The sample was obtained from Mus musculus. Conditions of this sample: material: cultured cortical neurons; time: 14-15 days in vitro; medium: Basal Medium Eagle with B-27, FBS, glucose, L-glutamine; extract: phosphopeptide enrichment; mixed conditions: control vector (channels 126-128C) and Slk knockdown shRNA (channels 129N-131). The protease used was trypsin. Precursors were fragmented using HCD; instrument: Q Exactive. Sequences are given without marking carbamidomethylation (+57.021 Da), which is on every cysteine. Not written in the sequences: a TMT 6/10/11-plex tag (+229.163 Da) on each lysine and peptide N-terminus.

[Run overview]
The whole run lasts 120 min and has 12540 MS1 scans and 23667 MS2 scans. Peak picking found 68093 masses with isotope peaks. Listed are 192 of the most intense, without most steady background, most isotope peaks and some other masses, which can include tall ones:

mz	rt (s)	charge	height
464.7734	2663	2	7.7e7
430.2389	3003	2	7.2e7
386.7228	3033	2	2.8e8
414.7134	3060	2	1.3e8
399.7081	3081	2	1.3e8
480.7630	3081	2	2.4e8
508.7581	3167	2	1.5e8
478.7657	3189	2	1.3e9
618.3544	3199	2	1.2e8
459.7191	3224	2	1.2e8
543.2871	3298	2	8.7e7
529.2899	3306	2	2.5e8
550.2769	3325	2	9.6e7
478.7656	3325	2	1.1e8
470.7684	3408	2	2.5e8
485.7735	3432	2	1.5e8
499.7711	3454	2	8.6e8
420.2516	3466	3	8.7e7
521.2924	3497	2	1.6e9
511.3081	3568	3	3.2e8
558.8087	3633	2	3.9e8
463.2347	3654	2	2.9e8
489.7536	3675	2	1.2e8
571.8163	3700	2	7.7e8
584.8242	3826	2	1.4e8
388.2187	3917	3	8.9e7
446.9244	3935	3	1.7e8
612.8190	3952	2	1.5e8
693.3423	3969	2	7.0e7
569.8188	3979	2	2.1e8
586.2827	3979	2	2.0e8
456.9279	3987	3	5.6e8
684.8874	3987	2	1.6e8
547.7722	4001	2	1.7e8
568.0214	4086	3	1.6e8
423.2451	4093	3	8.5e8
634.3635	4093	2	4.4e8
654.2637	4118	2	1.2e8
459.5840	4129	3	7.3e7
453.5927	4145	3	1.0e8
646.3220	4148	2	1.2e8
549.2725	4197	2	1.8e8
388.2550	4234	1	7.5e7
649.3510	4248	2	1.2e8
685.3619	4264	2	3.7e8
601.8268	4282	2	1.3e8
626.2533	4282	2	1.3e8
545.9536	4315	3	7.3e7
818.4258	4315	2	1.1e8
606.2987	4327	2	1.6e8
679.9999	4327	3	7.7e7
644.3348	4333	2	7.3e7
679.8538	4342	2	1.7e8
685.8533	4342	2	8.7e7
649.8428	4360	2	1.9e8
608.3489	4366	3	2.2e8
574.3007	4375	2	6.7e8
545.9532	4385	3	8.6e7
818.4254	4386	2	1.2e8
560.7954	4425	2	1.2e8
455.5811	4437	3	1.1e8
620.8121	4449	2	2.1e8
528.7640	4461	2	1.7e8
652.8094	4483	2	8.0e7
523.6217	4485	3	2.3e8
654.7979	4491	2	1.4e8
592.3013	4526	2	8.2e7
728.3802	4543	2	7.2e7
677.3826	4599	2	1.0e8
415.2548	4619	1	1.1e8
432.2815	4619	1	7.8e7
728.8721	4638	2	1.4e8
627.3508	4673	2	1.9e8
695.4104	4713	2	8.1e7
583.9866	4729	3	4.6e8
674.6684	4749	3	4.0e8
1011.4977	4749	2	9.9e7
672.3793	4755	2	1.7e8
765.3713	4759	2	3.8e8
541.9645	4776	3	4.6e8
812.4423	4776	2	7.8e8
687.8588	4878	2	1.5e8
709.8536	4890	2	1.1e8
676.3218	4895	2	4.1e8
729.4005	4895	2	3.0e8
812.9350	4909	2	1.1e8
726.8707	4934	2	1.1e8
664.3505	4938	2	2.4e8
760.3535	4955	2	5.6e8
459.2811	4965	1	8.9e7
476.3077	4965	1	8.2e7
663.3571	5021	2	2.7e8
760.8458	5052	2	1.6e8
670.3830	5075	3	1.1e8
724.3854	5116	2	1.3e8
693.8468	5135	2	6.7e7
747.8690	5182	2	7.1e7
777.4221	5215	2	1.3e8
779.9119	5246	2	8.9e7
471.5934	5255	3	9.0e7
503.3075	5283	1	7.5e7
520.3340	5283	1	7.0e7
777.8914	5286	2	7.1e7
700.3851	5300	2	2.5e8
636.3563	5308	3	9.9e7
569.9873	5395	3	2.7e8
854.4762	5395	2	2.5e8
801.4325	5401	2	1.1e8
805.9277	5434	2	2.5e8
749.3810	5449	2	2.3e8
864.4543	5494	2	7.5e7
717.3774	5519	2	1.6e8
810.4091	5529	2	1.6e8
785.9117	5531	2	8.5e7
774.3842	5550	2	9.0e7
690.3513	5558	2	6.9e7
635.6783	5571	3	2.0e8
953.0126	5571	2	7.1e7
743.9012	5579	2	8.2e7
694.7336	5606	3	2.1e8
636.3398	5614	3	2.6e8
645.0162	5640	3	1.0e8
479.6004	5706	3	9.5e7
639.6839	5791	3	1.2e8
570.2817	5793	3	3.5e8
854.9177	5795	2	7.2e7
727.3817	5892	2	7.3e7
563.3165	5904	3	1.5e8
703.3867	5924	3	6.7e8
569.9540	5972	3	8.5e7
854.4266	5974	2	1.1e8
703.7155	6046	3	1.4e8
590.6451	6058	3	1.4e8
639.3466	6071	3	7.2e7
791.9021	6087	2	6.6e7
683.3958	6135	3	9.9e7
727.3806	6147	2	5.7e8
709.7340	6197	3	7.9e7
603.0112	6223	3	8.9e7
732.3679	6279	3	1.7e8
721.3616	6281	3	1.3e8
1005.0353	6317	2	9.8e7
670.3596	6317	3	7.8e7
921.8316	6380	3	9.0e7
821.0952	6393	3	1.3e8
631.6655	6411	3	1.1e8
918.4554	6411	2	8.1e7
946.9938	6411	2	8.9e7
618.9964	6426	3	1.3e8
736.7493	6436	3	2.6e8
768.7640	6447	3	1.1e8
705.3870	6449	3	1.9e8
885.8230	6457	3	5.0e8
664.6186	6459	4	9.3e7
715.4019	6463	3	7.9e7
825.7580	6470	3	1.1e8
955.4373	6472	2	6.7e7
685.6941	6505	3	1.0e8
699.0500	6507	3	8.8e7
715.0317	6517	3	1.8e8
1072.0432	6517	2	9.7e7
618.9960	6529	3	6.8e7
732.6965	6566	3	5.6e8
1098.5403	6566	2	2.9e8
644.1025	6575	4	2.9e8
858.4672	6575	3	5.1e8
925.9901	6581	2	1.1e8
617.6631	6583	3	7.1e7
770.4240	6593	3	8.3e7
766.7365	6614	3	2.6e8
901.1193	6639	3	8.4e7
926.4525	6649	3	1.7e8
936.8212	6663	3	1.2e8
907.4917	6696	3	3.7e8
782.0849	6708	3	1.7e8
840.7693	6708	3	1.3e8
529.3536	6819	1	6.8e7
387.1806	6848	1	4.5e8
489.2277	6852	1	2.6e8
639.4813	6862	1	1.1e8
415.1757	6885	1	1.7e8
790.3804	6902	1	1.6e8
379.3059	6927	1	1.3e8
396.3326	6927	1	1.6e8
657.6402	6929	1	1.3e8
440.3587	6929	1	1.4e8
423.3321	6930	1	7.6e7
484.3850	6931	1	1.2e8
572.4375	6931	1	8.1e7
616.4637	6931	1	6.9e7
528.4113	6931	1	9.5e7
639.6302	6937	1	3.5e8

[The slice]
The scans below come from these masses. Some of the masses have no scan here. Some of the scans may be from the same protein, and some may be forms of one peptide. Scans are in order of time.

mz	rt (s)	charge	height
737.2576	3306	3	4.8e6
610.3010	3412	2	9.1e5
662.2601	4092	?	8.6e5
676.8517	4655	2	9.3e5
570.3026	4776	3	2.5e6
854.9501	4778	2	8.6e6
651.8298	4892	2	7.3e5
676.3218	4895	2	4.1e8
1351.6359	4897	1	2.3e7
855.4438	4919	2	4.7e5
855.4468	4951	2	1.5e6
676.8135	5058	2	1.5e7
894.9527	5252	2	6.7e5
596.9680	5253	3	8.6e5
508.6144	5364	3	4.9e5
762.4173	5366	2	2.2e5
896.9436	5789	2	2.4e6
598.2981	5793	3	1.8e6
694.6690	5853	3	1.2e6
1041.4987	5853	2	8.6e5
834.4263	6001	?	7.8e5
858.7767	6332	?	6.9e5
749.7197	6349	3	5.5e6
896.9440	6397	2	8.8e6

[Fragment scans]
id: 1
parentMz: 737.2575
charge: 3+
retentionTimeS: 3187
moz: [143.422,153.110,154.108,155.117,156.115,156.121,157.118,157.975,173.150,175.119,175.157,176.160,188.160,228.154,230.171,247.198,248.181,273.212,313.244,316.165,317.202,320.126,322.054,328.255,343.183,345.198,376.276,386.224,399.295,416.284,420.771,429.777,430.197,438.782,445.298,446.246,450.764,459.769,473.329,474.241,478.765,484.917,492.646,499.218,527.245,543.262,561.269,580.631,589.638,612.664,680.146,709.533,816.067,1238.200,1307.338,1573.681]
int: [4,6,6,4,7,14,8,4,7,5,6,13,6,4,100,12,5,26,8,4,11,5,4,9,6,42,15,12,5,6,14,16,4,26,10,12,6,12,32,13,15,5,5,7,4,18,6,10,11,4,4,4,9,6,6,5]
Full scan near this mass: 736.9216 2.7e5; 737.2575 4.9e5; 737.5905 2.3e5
Best match: no confident match

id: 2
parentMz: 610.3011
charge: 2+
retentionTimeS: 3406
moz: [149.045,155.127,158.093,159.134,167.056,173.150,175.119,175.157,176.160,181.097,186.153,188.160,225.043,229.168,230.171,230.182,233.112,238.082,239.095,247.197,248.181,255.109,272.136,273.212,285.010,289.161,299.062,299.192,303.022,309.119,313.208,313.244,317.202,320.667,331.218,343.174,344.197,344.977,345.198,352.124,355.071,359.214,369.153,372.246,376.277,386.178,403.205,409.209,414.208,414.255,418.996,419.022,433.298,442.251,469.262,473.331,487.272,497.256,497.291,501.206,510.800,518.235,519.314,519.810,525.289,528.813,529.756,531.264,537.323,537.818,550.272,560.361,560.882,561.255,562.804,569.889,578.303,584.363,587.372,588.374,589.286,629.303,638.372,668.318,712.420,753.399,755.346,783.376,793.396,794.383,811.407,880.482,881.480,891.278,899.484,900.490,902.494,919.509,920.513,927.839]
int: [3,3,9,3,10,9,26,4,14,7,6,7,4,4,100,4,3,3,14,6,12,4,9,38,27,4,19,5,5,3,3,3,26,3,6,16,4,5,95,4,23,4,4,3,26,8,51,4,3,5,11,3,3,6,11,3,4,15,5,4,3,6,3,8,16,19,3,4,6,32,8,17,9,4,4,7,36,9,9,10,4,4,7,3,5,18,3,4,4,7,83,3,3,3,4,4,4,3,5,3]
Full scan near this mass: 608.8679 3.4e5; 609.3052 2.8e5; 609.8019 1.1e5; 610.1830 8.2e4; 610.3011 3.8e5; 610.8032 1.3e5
Best match: DPM(+15.99)IDNNR
ID confidence: fairly high
Source protein: Protein arginine N-methyltransferase 5 (Prmt5, Q8CIG8)
Peak assignments:
230.171: tag ion
345.198: b1
811.407: y7-CH4SO
403.205: y3
578.303: prec-CH4SO++
175.119: y1
317.202: a1
753.399: b5-CH4SO
525.289: b3-CH4SO
158.093: y1-NH3
272.136: y2-NH3
386.178: y3-NH3
638.372: b4-CH4SO
442.251: b2
518.235: y4
414.255: a2
589.286: b3
289.161: y2
501.206: y4-NH3

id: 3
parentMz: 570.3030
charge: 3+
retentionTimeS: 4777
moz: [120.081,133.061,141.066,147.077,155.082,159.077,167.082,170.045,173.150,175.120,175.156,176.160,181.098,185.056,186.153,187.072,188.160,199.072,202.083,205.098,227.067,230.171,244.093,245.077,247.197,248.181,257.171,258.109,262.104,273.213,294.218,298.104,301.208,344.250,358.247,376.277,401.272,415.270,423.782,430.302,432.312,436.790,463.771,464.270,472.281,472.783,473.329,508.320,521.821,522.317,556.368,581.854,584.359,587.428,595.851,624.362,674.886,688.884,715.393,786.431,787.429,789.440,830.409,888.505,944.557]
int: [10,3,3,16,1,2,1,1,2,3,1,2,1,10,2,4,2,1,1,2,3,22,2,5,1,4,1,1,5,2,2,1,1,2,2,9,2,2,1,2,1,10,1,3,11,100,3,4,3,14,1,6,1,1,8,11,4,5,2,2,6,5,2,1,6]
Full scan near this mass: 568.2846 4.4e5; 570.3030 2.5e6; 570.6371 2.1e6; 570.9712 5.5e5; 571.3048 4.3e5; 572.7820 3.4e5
Best match: KQNDVFGEADQ
ID confidence: high
Source protein: Rab GDP dissociation inhibitor alpha (Gdi1, P50396)
Peak assignments:
472.783: b4++
230.171: tag ion
147.077: y1
522.317: b5++
624.362: b7++
120.081: immonium F
595.851: b6++
944.557: b4
245.077: y2-NH3
262.104: y2
688.884: b8++
187.072: internal GE
464.270: b4-NH3++
159.077: internal GE-CO
244.093: y2-H2O
358.247: b2++
205.098: internal FG
415.270: b3++
294.218: b1++
715.393: b9-H2O++
258.109: internal GEA
587.428: b1

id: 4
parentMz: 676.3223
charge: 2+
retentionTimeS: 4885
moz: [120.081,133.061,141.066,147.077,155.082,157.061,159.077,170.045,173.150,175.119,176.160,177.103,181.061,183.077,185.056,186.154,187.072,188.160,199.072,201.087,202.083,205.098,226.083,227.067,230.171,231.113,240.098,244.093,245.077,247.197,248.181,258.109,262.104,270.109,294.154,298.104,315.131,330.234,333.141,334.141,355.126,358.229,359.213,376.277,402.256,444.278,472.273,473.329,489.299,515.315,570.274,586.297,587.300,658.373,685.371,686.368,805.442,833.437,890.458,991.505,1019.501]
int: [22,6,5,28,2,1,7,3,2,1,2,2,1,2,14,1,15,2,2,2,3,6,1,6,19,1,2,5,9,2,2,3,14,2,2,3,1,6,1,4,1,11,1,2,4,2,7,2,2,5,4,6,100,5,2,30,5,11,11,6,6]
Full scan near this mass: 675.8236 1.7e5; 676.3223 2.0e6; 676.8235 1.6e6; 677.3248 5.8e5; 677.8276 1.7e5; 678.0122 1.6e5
Against scan 3, the neutral mass is about 357.26 Da lighter. Shared peaks include scan 3's y1 and y2. Moved by the same mass: that scan's b4 to 587.300 (b3 here).
Best match: QNDVFGEADQ
ID confidence: high
Source protein: Rab GDP dissociation inhibitor alpha (Gdi1, P50396)
Peak assignments:
587.300: b3
686.368: b4
147.077: y1
120.081: immonium F
230.171: tag ion
187.072: internal GE
262.104: y2
358.229: b1
890.458: b6
833.437: b5
245.077: y2-NH3
472.273: b2
159.077: internal GE-CO
330.234: a1
205.098: internal FG
991.505: a7
1019.501: b7
658.373: a4
805.442: a5
244.093: y2-H2O
570.274: b3-NH3
334.141: internal FGE
258.109: internal GEA
201.087: internal EA
183.077: internal EA-H2O
444.278: a2
177.103: internal FG-CO
240.098: internal GEA-H2O
315.131: y3-H2O
333.141: y3

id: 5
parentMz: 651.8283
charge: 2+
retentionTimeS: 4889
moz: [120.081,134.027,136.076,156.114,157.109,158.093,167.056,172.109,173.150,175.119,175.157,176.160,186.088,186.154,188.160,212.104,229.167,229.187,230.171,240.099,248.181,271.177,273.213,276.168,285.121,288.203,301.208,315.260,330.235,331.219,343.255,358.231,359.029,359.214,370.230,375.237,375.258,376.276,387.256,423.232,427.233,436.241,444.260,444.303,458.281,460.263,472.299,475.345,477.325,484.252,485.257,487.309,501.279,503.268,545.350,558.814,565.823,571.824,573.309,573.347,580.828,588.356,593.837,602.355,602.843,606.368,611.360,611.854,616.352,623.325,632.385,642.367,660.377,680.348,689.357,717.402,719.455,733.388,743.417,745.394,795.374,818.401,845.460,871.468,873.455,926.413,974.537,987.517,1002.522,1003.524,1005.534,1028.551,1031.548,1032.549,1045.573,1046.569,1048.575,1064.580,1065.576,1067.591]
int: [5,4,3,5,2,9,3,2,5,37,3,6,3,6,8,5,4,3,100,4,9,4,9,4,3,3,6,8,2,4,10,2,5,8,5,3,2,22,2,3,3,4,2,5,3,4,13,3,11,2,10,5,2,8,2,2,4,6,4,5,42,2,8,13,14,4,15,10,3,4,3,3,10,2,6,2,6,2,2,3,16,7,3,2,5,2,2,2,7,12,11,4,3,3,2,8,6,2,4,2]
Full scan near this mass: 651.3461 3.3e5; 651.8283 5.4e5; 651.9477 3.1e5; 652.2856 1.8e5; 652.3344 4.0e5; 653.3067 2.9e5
Best match: LETSTS(+79.97)SLR
ID confidence: low
Competing matches: LETST(+79.97)SSLR - very low
Source protein: Aftiphilin (Aftph, Q80WT5)
Peak assignments under the best match:
230.171: tag ion
175.119: y1
602.843: prec-H3PO4++
472.299: b2
343.255: b1
660.377: b4
158.093: y1-NH3
315.260: a1
573.347: b3
444.303: a2
271.177: y2-NH3
375.237: y3
642.367: b4-H2O
632.385: a4
288.203: y2
545.350: a3
743.417: b5-H2O
157.109: y1-H2O
444.260: y4-H3PO4
733.388: y7-H3PO4

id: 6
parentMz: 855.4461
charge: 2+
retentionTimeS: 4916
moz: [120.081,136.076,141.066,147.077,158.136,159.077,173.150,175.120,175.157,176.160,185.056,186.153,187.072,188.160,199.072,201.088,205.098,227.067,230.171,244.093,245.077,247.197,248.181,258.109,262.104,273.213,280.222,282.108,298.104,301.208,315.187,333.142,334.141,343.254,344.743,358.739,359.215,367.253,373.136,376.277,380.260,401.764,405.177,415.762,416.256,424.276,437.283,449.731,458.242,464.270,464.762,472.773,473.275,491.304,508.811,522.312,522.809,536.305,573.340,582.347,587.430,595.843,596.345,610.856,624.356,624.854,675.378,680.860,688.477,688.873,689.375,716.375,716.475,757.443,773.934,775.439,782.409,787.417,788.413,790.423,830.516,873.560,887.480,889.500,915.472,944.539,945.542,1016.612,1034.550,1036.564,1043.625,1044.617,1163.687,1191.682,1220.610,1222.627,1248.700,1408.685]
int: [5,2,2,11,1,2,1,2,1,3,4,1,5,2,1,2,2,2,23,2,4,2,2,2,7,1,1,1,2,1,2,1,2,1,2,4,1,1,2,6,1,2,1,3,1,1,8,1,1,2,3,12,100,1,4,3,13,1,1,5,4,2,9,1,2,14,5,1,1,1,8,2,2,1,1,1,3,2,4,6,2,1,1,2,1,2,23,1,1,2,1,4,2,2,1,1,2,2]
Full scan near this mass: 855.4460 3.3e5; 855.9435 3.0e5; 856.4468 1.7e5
Against scan 3, the neutral mass is about 0.99 Da heavier. Recurring here: that scan's b1, y1 and y2. Moved by the same mass, divided by the ion's charge: that scan's b4 to 945.542, b5++ to 522.809, b6++ to 596.345, b7++ to 624.854, b8++ to 689.375.
Best match: KQ(+0.98)NDVFGEADQ
ID confidence: high
Source protein: Rab GDP dissociation inhibitor alpha (Gdi1, P50396)
Peak assignments:
230.171: tag ion
945.542: b4
624.854: b7++
522.809: b5++
147.077: y1
596.345: b6++
689.375: b8++
262.104: y2
120.081: immonium F
587.430: b1
245.077: y2-NH3
1044.617: b5
782.409: b10++
1163.687: a6
334.141: internal FGE
244.093: y2-H2O
1191.682: b6
373.136: internal GEAD
716.375: b9-NH3++
1248.700: b7
830.516: b3
716.475: b2
258.109: internal GEA
1016.612: a5
688.477: a2
333.142: y3
680.860: b8-NH3++
405.177: internal FGEA

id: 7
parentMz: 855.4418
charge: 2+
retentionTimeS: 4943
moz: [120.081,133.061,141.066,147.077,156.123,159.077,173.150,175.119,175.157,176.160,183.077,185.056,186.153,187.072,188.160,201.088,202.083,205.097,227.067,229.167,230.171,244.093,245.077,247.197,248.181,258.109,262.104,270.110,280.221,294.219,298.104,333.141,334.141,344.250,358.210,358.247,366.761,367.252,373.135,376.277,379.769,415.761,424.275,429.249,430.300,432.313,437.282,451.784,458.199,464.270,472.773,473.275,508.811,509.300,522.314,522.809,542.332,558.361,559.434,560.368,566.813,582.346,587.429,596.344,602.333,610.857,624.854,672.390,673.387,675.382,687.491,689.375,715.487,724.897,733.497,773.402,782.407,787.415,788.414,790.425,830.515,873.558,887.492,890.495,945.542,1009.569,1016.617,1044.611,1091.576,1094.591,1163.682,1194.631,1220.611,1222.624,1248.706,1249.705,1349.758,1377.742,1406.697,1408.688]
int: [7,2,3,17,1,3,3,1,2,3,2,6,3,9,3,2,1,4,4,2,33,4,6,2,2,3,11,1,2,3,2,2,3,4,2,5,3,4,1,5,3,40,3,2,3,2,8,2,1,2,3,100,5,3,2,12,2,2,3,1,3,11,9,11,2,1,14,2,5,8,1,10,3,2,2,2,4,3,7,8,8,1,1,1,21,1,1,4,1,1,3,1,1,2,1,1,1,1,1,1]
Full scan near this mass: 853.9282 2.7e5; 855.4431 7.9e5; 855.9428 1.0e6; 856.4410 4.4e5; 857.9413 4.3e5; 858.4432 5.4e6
Same precursor as scan 6 and at about the same time. A modification may sit on another residue here, which would move the fragments between the two sites. Recurring here: scan 6's b6++, b7, b7++, b8++, b10++, y1, y2 and y3.
Best match: KQN(+0.98)DVFGEADQ
ID confidence: high
Source protein: Rab GDP dissociation inhibitor alpha (Gdi1, P50396)
Peak assignments:
230.171: tag ion
945.542: b4
147.077: y1
624.854: b7++
522.809: b5++
596.344: b6++
262.104: y2
689.375: b8++
587.429: b1
830.515: b3
120.081: immonium F
245.077: y2-NH3
782.407: b10++
244.093: y2-H2O
1044.611: b5
559.434: a1
258.109: internal GEA
715.487: b2
334.141: internal FGE
773.402: b10-H2O++
724.897: b9++
333.141: y3
1249.705: b7 iso1
373.135: internal GEAD
1377.742: b8
687.491: a2
1016.617: a5
1248.706: b7

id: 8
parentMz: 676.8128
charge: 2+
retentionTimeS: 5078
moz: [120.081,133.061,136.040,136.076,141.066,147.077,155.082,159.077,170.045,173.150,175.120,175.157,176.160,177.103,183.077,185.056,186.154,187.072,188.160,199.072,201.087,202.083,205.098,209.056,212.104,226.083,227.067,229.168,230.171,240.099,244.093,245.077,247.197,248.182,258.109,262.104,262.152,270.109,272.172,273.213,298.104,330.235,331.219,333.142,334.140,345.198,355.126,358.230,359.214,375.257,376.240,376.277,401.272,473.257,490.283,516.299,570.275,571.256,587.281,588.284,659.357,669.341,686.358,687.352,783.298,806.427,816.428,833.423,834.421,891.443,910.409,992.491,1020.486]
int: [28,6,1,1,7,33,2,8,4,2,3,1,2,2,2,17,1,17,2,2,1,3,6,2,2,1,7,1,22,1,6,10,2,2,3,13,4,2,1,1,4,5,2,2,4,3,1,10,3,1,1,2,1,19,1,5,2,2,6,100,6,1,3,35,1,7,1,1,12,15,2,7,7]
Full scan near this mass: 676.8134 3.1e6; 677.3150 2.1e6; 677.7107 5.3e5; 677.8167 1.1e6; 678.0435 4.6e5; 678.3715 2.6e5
Against scan 4, this peptide measures about 0.98 Da heavier. The peaks in common include scan 4's y1, y2 and y3. Shifted by that mass: that scan's b1 to 359.214, b2 to 473.257, b3 to 588.284, b4 to 687.352, b5 to 834.421.
Best match: Q(+0.98)NDVFGEADQ
ID confidence: low
Competing matches: QN(+0.98)DVFGEADQ - low
Source protein: Rab GDP dissociation inhibitor alpha (Gdi1, P50396)
Peak assignments under the best match:
588.284: b3
687.352: b4
147.077: y1
120.081: immonium F
230.171: tag ion
473.257: b2
187.072: internal GE
891.443: b6
262.104: y2
834.421: b5
245.077: y2-NH3
159.077: internal GE-CO
806.427: a5
1020.486: b7
992.491: a7
244.093: y2-H2O
659.357: a4
205.098: internal FG
334.140: internal FGE
359.214: b1
258.109: internal GEA
183.077: internal EA-H2O
331.219: a1
177.103: internal FG-CO
571.256: b3-NH3
570.275: b3-H2O
333.142: y3
201.087: internal EA
240.099: internal GEA-H2O
669.341: b4-H2O

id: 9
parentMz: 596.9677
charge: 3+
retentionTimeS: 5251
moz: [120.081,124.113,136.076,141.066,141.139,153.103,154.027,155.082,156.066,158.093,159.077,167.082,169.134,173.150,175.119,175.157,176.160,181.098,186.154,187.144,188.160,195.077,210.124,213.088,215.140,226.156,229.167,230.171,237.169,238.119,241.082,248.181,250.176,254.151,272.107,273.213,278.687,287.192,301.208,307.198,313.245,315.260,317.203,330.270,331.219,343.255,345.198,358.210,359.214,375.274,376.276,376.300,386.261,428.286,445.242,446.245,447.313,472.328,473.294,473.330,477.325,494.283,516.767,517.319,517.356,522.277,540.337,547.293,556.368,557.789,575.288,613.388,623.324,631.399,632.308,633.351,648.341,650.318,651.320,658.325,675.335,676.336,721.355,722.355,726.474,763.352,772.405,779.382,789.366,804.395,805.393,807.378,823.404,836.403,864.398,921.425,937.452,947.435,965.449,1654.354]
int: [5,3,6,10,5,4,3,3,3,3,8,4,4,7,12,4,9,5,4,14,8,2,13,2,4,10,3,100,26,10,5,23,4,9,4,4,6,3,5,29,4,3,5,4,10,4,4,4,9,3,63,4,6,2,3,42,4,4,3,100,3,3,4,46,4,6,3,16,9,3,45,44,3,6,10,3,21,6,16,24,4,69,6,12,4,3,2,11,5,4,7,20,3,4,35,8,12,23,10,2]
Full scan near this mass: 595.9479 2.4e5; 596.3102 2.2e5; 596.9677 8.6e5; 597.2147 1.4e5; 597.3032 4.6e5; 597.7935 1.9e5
Best match: TDETMGTLGT(+79.97)PK
ID confidence: high
Source protein: Aftiphilin (Aftph, Q80WT5)
Peak assignments:
473.330: y2
230.171: tag ion
676.336: b4
376.276: y1
575.288: b3
613.388: y4-H3PO4
446.245: b2
864.398: b6
307.198: y4-H3PO4++
237.169: y2++
658.325: b4-H2O
947.435: b7-H2O
648.341: a4
807.378: b5
547.293: a3
187.144: internal TL-CO
937.452: a7
779.382: a5
141.066: internal GT-H2O
965.449: b7
331.219: b1
556.368: y3-H3PO4
159.077: internal GT
278.687: y3-H3PO4++
789.366: b5-H2O
215.140: internal TL
836.403: a6
726.474: y5-H3PO4

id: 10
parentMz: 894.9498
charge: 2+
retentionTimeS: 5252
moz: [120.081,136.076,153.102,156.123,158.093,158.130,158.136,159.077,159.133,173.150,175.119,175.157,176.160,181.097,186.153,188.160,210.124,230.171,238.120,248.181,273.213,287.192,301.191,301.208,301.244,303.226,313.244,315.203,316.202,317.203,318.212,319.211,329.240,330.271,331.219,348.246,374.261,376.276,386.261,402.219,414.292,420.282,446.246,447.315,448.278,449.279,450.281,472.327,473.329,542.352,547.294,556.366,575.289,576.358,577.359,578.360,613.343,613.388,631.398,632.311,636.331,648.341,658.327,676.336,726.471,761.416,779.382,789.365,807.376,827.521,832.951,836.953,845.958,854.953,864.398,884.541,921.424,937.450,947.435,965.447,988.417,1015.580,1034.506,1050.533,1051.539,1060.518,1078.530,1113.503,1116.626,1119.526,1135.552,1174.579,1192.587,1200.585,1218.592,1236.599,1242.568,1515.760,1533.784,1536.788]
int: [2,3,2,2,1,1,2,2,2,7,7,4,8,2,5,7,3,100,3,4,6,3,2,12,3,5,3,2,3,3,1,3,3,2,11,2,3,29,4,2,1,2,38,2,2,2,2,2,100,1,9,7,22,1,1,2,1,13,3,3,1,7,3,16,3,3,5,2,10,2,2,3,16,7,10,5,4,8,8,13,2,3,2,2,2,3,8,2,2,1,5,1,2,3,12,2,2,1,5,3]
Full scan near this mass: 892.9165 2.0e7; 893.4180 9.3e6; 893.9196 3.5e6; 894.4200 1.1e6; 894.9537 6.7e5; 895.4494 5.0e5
The same neutral mass as scan 9, at another charge and at about the same time. Shared peaks include scan 9's b2, b3, b4, b5, b6, b7, y1 and y2.
Best match: TDETMGTLGT(+79.97)PK
ID confidence: high
Source protein: Aftiphilin (Aftph, Q80WT5)
Peak assignments:
473.329: y2
230.171: tag ion
446.246: b2
376.276: y1
575.289: b3
845.958: prec-H3PO4++
676.336: b4
613.388: y4-H3PO4
965.447: b7
1218.592: b10-H3PO4
331.219: b1
864.398: b6
807.376: b5
547.294: a3
947.435: b7-H2O
937.450: a7
1078.530: b8
556.366: y3-H3PO4
648.341: a4
779.382: a5
303.226: a1
1135.552: b9
884.541: y7-H3PO4
1060.518: b8-H2O
726.471: y5-H3PO4
658.327: b4-H2O
1015.580: y8-H3PO4
1051.539: a8 iso1
1050.533: a8
827.521: y6-H3PO4
789.365: b5-H2O
159.077: internal GT
1116.626: y9-H3PO4
636.331: y3-H2O

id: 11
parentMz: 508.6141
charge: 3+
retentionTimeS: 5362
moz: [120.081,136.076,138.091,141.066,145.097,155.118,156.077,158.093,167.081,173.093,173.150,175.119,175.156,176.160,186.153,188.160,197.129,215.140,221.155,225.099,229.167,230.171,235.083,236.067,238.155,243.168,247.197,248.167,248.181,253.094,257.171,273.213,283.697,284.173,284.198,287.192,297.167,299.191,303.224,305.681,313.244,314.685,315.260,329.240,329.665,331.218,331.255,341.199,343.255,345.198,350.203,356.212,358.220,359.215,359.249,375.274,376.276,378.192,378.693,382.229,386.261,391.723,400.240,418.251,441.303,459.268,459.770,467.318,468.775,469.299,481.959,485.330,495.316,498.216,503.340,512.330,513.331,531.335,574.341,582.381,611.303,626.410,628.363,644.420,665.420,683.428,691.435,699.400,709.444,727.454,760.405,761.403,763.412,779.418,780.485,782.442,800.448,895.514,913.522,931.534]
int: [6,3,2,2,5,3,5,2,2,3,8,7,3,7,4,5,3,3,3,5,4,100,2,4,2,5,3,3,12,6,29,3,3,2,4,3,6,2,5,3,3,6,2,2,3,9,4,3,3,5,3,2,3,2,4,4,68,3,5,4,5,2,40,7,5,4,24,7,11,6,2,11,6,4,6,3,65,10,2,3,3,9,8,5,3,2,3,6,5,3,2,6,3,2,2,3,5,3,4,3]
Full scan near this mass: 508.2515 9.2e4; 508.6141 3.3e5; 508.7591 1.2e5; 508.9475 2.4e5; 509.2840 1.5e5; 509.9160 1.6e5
Best match: TSILT(+79.97)ADHK
ID confidence: fairly high
Source protein: Protein ELYS (Ahctf1, Q8CJF7)
Peak assignments:
230.171: tag ion
376.276: y1
513.331: y2
400.240: b2-H2O
257.171: y2++
531.335: b3
331.218: b1
626.410: b4-H2O
628.363: y3
418.251: b2
699.400: y4
253.094: internal DH
314.685: y3++
503.340: a3
303.224: a1
644.420: b4
225.099: internal DH-CO
359.249: y1-NH3
913.522: b7-H3PO4
305.681: y3-H2O++
727.454: b5-H3PO4
782.442: y5-H3PO4
895.514: y6-H3PO4
341.199: y4-H2O++
350.203: y4++
391.723: y5-H3PO4++

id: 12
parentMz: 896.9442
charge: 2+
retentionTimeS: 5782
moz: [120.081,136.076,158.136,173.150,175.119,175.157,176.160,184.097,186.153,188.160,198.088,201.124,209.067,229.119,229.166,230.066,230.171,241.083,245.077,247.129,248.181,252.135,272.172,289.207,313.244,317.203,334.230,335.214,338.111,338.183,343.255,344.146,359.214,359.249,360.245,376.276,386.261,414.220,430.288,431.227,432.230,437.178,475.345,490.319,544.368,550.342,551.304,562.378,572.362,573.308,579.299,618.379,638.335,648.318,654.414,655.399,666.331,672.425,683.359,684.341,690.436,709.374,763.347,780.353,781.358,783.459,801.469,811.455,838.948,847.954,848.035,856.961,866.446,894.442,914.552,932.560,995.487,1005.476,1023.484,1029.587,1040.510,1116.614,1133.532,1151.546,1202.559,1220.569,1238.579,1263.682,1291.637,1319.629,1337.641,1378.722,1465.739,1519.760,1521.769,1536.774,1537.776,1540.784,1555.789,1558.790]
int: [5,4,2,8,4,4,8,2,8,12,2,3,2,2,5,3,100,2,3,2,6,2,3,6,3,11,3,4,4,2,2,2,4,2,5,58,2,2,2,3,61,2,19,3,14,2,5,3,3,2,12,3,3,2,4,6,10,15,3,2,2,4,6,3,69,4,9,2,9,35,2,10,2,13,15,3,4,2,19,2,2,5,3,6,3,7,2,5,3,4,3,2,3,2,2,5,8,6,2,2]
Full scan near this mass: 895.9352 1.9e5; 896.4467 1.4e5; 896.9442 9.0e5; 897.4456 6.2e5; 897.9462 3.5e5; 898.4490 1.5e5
Best match: SDFSDLEQS(+79.97)VK
ID confidence: high
Source protein: Semaphorin-4D (Sema4d, O09126)
Peak assignments:
230.171: tag ion
781.358: b5
432.230: b2
376.276: y1
847.954: prec-H3PO4++
475.345: y2
1023.484: b7
914.552: y6-H3PO4
672.425: y4-H3PO4
544.368: y3-H3PO4
894.442: b6
579.299: b3
317.203: b1
666.331: b4
801.469: y5-H3PO4
1220.569: b9-H3PO4
289.207: a1
1151.546: b8
763.347: b5-H2O
1263.682: y9-H3PO4
551.304: a3
120.081: immonium F
1116.614: y8-H3PO4
995.487: a7
1319.629: b10-H3PO4
638.335: a4
201.124: internal DL-CO
1133.532: b8-H2O
1029.587: y7-H3PO4
648.318: b4-H2O
414.220: b2-H2O
866.446: a6
1005.476: b7-H2O
359.249: y1-NH3
229.119: internal DL

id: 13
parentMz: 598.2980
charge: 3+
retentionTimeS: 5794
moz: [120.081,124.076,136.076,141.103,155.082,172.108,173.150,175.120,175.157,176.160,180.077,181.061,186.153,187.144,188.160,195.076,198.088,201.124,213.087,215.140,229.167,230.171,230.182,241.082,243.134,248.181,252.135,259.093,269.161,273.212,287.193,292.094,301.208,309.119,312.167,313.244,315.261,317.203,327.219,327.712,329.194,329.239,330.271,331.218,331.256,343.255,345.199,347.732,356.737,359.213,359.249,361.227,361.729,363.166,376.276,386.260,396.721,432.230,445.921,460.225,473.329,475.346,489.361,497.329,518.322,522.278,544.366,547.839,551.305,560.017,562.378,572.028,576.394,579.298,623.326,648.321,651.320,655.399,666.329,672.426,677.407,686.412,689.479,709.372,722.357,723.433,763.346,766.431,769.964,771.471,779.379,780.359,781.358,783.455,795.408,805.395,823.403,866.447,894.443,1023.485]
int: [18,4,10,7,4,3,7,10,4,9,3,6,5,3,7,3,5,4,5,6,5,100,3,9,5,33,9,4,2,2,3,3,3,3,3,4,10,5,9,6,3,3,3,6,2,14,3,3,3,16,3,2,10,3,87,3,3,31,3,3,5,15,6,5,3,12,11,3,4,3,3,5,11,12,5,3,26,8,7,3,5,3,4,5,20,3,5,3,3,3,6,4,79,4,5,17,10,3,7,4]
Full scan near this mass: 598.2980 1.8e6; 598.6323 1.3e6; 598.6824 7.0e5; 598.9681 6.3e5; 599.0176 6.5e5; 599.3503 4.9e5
Same neutral mass as scan 12, in a different charge state and at about the same time. The peaks in common include that scan's b2, b3, b4, b5, b6, b7, y1 and y2.
Best match: SDFSDLEQS(+79.97)VK
ID confidence: high
Source protein: Semaphorin-4D (Sema4d, O09126)
Peak assignments:
230.171: tag ion
376.276: y1
781.358: b5
432.230: b2
120.081: immonium F
475.346: y2
579.298: b3
544.366: y3-H3PO4
666.329: b4
894.443: b6
763.346: b5-H2O
317.203: b1
551.305: a3
1023.485: b7
359.249: y1-NH3
648.321: b4-H2O
672.426: y4-H3PO4
866.447: a6

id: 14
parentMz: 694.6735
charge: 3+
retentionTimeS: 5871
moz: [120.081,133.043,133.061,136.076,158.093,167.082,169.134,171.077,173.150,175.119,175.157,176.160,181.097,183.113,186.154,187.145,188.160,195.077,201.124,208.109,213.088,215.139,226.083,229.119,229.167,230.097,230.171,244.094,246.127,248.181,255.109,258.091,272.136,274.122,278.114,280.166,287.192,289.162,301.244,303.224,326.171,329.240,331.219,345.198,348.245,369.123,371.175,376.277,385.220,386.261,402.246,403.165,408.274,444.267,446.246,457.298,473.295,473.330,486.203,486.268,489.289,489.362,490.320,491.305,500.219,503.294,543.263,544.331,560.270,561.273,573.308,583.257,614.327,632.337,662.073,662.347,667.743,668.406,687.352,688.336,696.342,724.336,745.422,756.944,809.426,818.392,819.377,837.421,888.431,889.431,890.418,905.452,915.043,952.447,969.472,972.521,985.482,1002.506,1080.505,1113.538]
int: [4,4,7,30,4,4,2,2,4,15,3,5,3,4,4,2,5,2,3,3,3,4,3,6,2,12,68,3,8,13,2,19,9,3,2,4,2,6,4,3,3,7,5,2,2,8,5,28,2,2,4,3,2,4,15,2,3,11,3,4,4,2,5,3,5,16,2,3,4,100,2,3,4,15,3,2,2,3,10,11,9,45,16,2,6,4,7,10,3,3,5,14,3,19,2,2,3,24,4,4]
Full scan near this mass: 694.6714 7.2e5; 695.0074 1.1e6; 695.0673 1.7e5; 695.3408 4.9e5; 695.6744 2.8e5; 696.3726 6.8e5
Best match: TDDYLDQPCLETINR
ID confidence: high
Source protein: Rab GDP dissociation inhibitor alpha (Gdi1, P50396)
Peak assignments:
561.273: b3
230.171: tag ion
724.336: b4
136.076: immonium Y
1002.506: y8
952.447: b6
258.091: internal PC
503.294: y4
745.422: y6
175.119: y1
632.337: y5
446.246: b2
905.452: y7
230.097: internal PC-CO
837.421: b5
696.342: a4
272.136: y2-NH3
246.127: internal CL-CO
809.426: a5
229.119: internal LD
289.162: y2
331.219: b1
500.219: internal PCLE
371.175: internal PCL
402.246: y3
158.093: y1-NH3
133.043: immonium C(cam)
1113.538: y9-NH3
1080.505: b7
486.268: y4-NH3
215.139: internal TI
614.327: y5-H2O
403.165: internal CLE
985.482: y8-NH3
244.094: internal DQ
274.122: internal CL
201.124: internal LD-CO
888.431: y7-NH3
303.224: a1
187.145: internal TI-CO
385.220: y3-NH3
543.263: b3-H2O

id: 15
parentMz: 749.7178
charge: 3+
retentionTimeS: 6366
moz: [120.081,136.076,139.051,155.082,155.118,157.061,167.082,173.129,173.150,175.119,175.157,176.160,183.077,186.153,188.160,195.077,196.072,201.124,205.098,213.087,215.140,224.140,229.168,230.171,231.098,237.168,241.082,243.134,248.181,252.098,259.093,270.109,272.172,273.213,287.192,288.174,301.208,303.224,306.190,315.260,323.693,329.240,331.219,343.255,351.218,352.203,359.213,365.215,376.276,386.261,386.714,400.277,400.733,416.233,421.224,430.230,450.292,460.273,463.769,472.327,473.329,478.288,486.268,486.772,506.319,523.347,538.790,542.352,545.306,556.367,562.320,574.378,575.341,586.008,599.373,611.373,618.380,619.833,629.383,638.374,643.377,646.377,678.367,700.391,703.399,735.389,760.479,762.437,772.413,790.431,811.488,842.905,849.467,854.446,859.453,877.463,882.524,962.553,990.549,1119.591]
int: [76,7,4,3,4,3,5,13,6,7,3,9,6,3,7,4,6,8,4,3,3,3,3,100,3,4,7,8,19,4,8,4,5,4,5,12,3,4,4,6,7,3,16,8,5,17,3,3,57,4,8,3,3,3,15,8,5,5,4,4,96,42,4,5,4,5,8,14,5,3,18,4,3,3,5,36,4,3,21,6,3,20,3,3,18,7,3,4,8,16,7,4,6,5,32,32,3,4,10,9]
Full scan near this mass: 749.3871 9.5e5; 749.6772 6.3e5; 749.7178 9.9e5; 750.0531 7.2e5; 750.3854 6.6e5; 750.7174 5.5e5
Best match: TFPAGSSLEEAS(+79.97)LSSPK picked at isotope +1
ID confidence: fairly high
Source protein: HEAT repeat-containing protein 6 (Heatr6, Q6P1G0)
Peak assignments:
230.171: tag ion
473.329: y2
120.081: immonium F
376.276: y1
478.288: b2
859.453: b7-H2O
877.463: b7
629.383: y4-H2O
646.377: b4
703.399: b5
331.219: b1
790.431: b6
542.352: y3-H2O
173.129: internal SL-CO
990.549: b8
1119.591: b9
243.134: internal LE
201.124: internal SL
259.093: internal EE
772.413: b6-H2O
241.082: internal EE-H2O
849.467: a7
450.292: a2
272.172: y3-NH3++
460.273: b2-H2O
237.168: y2++
962.553: a8
618.380: a4
762.437: a6
303.224: a1
231.098: internal EE-CO
215.140: internal LE-CO
760.479: y5
575.341: b3

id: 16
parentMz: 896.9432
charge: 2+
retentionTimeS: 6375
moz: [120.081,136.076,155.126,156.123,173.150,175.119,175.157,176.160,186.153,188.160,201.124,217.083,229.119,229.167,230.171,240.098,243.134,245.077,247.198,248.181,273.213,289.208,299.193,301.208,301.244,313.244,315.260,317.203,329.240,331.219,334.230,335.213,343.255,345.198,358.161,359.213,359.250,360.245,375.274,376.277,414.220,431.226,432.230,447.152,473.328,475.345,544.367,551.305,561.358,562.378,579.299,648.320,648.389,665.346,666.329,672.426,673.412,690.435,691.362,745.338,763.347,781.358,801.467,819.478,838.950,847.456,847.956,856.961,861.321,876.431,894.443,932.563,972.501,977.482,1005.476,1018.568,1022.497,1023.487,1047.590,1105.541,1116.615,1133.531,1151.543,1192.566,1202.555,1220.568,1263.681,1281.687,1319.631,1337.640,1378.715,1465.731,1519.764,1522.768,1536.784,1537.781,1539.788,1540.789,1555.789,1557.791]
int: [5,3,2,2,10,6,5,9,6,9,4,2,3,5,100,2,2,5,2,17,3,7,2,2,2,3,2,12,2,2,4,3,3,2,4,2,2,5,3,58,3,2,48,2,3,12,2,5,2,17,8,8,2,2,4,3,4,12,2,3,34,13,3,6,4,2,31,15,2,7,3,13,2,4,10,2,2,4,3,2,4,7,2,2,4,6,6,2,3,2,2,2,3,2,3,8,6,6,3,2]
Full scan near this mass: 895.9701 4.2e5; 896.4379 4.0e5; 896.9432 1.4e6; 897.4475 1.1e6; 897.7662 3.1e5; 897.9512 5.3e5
Same neutral mass as scan 13, in a different charge state, but 10 min later. A modification may sit on another residue here, which would move the fragments between the two sites. Recurring here: that scan's b1, b2, b3, y1 and y2.
Best match: SDFS(+79.97)DLEQSVK
ID confidence: high
Source protein: Semaphorin-4D (Sema4d, O09126)
Peak assignments:
230.171: tag ion
376.277: y1
432.230: b2
763.347: b5-H3PO4
847.956: prec-H3PO4++
562.378: y3
932.563: y6
475.345: y2
317.203: b1
690.435: y4
1005.476: b7-H3PO4
648.320: b4-H3PO4
579.299: b3
876.431: b6-H3PO4
289.208: a1
1133.531: b8-H3PO4
1220.568: b9-H3PO4
819.478: y5
1263.681: y9-H3PO4
120.081: immonium F
551.305: a3
673.412: y4-NH3
358.161: internal DLE
201.124: internal DL-CO
1116.615: y8-H3PO4
672.426: y4-H2O
1319.631: b10-H3PO4
414.220: b2-H2O
801.467: y5-H2O
1047.590: y7
229.119: internal DL
1378.715: y10-H3PO4
544.367: y3-H2O
243.134: internal LE
359.250: y1-NH3
861.321: b5

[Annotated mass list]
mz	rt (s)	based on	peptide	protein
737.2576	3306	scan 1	no label	-
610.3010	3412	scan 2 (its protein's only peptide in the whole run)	DPM(+15.99)IDNNR	Prmt5 (rests on one peptide)
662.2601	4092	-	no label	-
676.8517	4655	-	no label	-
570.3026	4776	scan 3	KQNDVFGEADQ	Gdi1
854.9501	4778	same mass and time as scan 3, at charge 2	KQNDVFGEADQ	Gdi1
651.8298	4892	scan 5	LETSTS(+79.97)SLR (site uncertain)	Aftph
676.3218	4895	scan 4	QNDVFGEADQ	Gdi1
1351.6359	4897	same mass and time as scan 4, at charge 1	QNDVFGEADQ	Gdi1
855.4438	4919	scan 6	KQ(+0.98)NDVFGEADQ	Gdi1
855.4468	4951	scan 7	KQN(+0.98)DVFGEADQ	Gdi1
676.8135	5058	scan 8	Q(+0.98)NDVFGEADQ (site uncertain)	Gdi1
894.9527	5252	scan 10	TDETMGTLGT(+79.97)PK	Aftph
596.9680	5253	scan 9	TDETMGTLGT(+79.97)PK	Aftph
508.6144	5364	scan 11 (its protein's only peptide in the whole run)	TSILT(+79.97)ADHK	Ahctf1 (rests on one peptide)
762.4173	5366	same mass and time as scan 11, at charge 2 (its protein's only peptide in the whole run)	TSILT(+79.97)ADHK	Ahctf1 (rests on one peptide)
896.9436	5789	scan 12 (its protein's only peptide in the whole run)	SDFSDLEQS(+79.97)VK	Sema4d (rests on one peptide)
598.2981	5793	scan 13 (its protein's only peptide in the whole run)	SDFSDLEQS(+79.97)VK	Sema4d (rests on one peptide)
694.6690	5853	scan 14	TDDYLDQPCLETINR	Gdi1
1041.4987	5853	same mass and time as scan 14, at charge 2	TDDYLDQPCLETINR	Gdi1
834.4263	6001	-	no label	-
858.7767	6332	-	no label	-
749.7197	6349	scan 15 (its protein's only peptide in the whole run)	TFPAGSSLEEAS(+79.97)LSSPK picked at isotope +1	Heatr6 (rests on one peptide)
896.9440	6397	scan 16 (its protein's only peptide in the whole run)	SDFS(+79.97)DLEQSVK	Sema4d (rests on one peptide)

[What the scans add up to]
- Scans 3, 4, 6, 7, 8 and 14: 3 peptides of Rab GDP dissociation inhibitor alpha (Gdi1, P50396). These scans cover residues 194-208 and 437-447 of its 447 residues.
- Scans 5, 9 and 10: 2 peptides of Aftiphilin (Aftph, Q80WT5). These scans cover residues 604-615 and 855-863 of its 931 residues.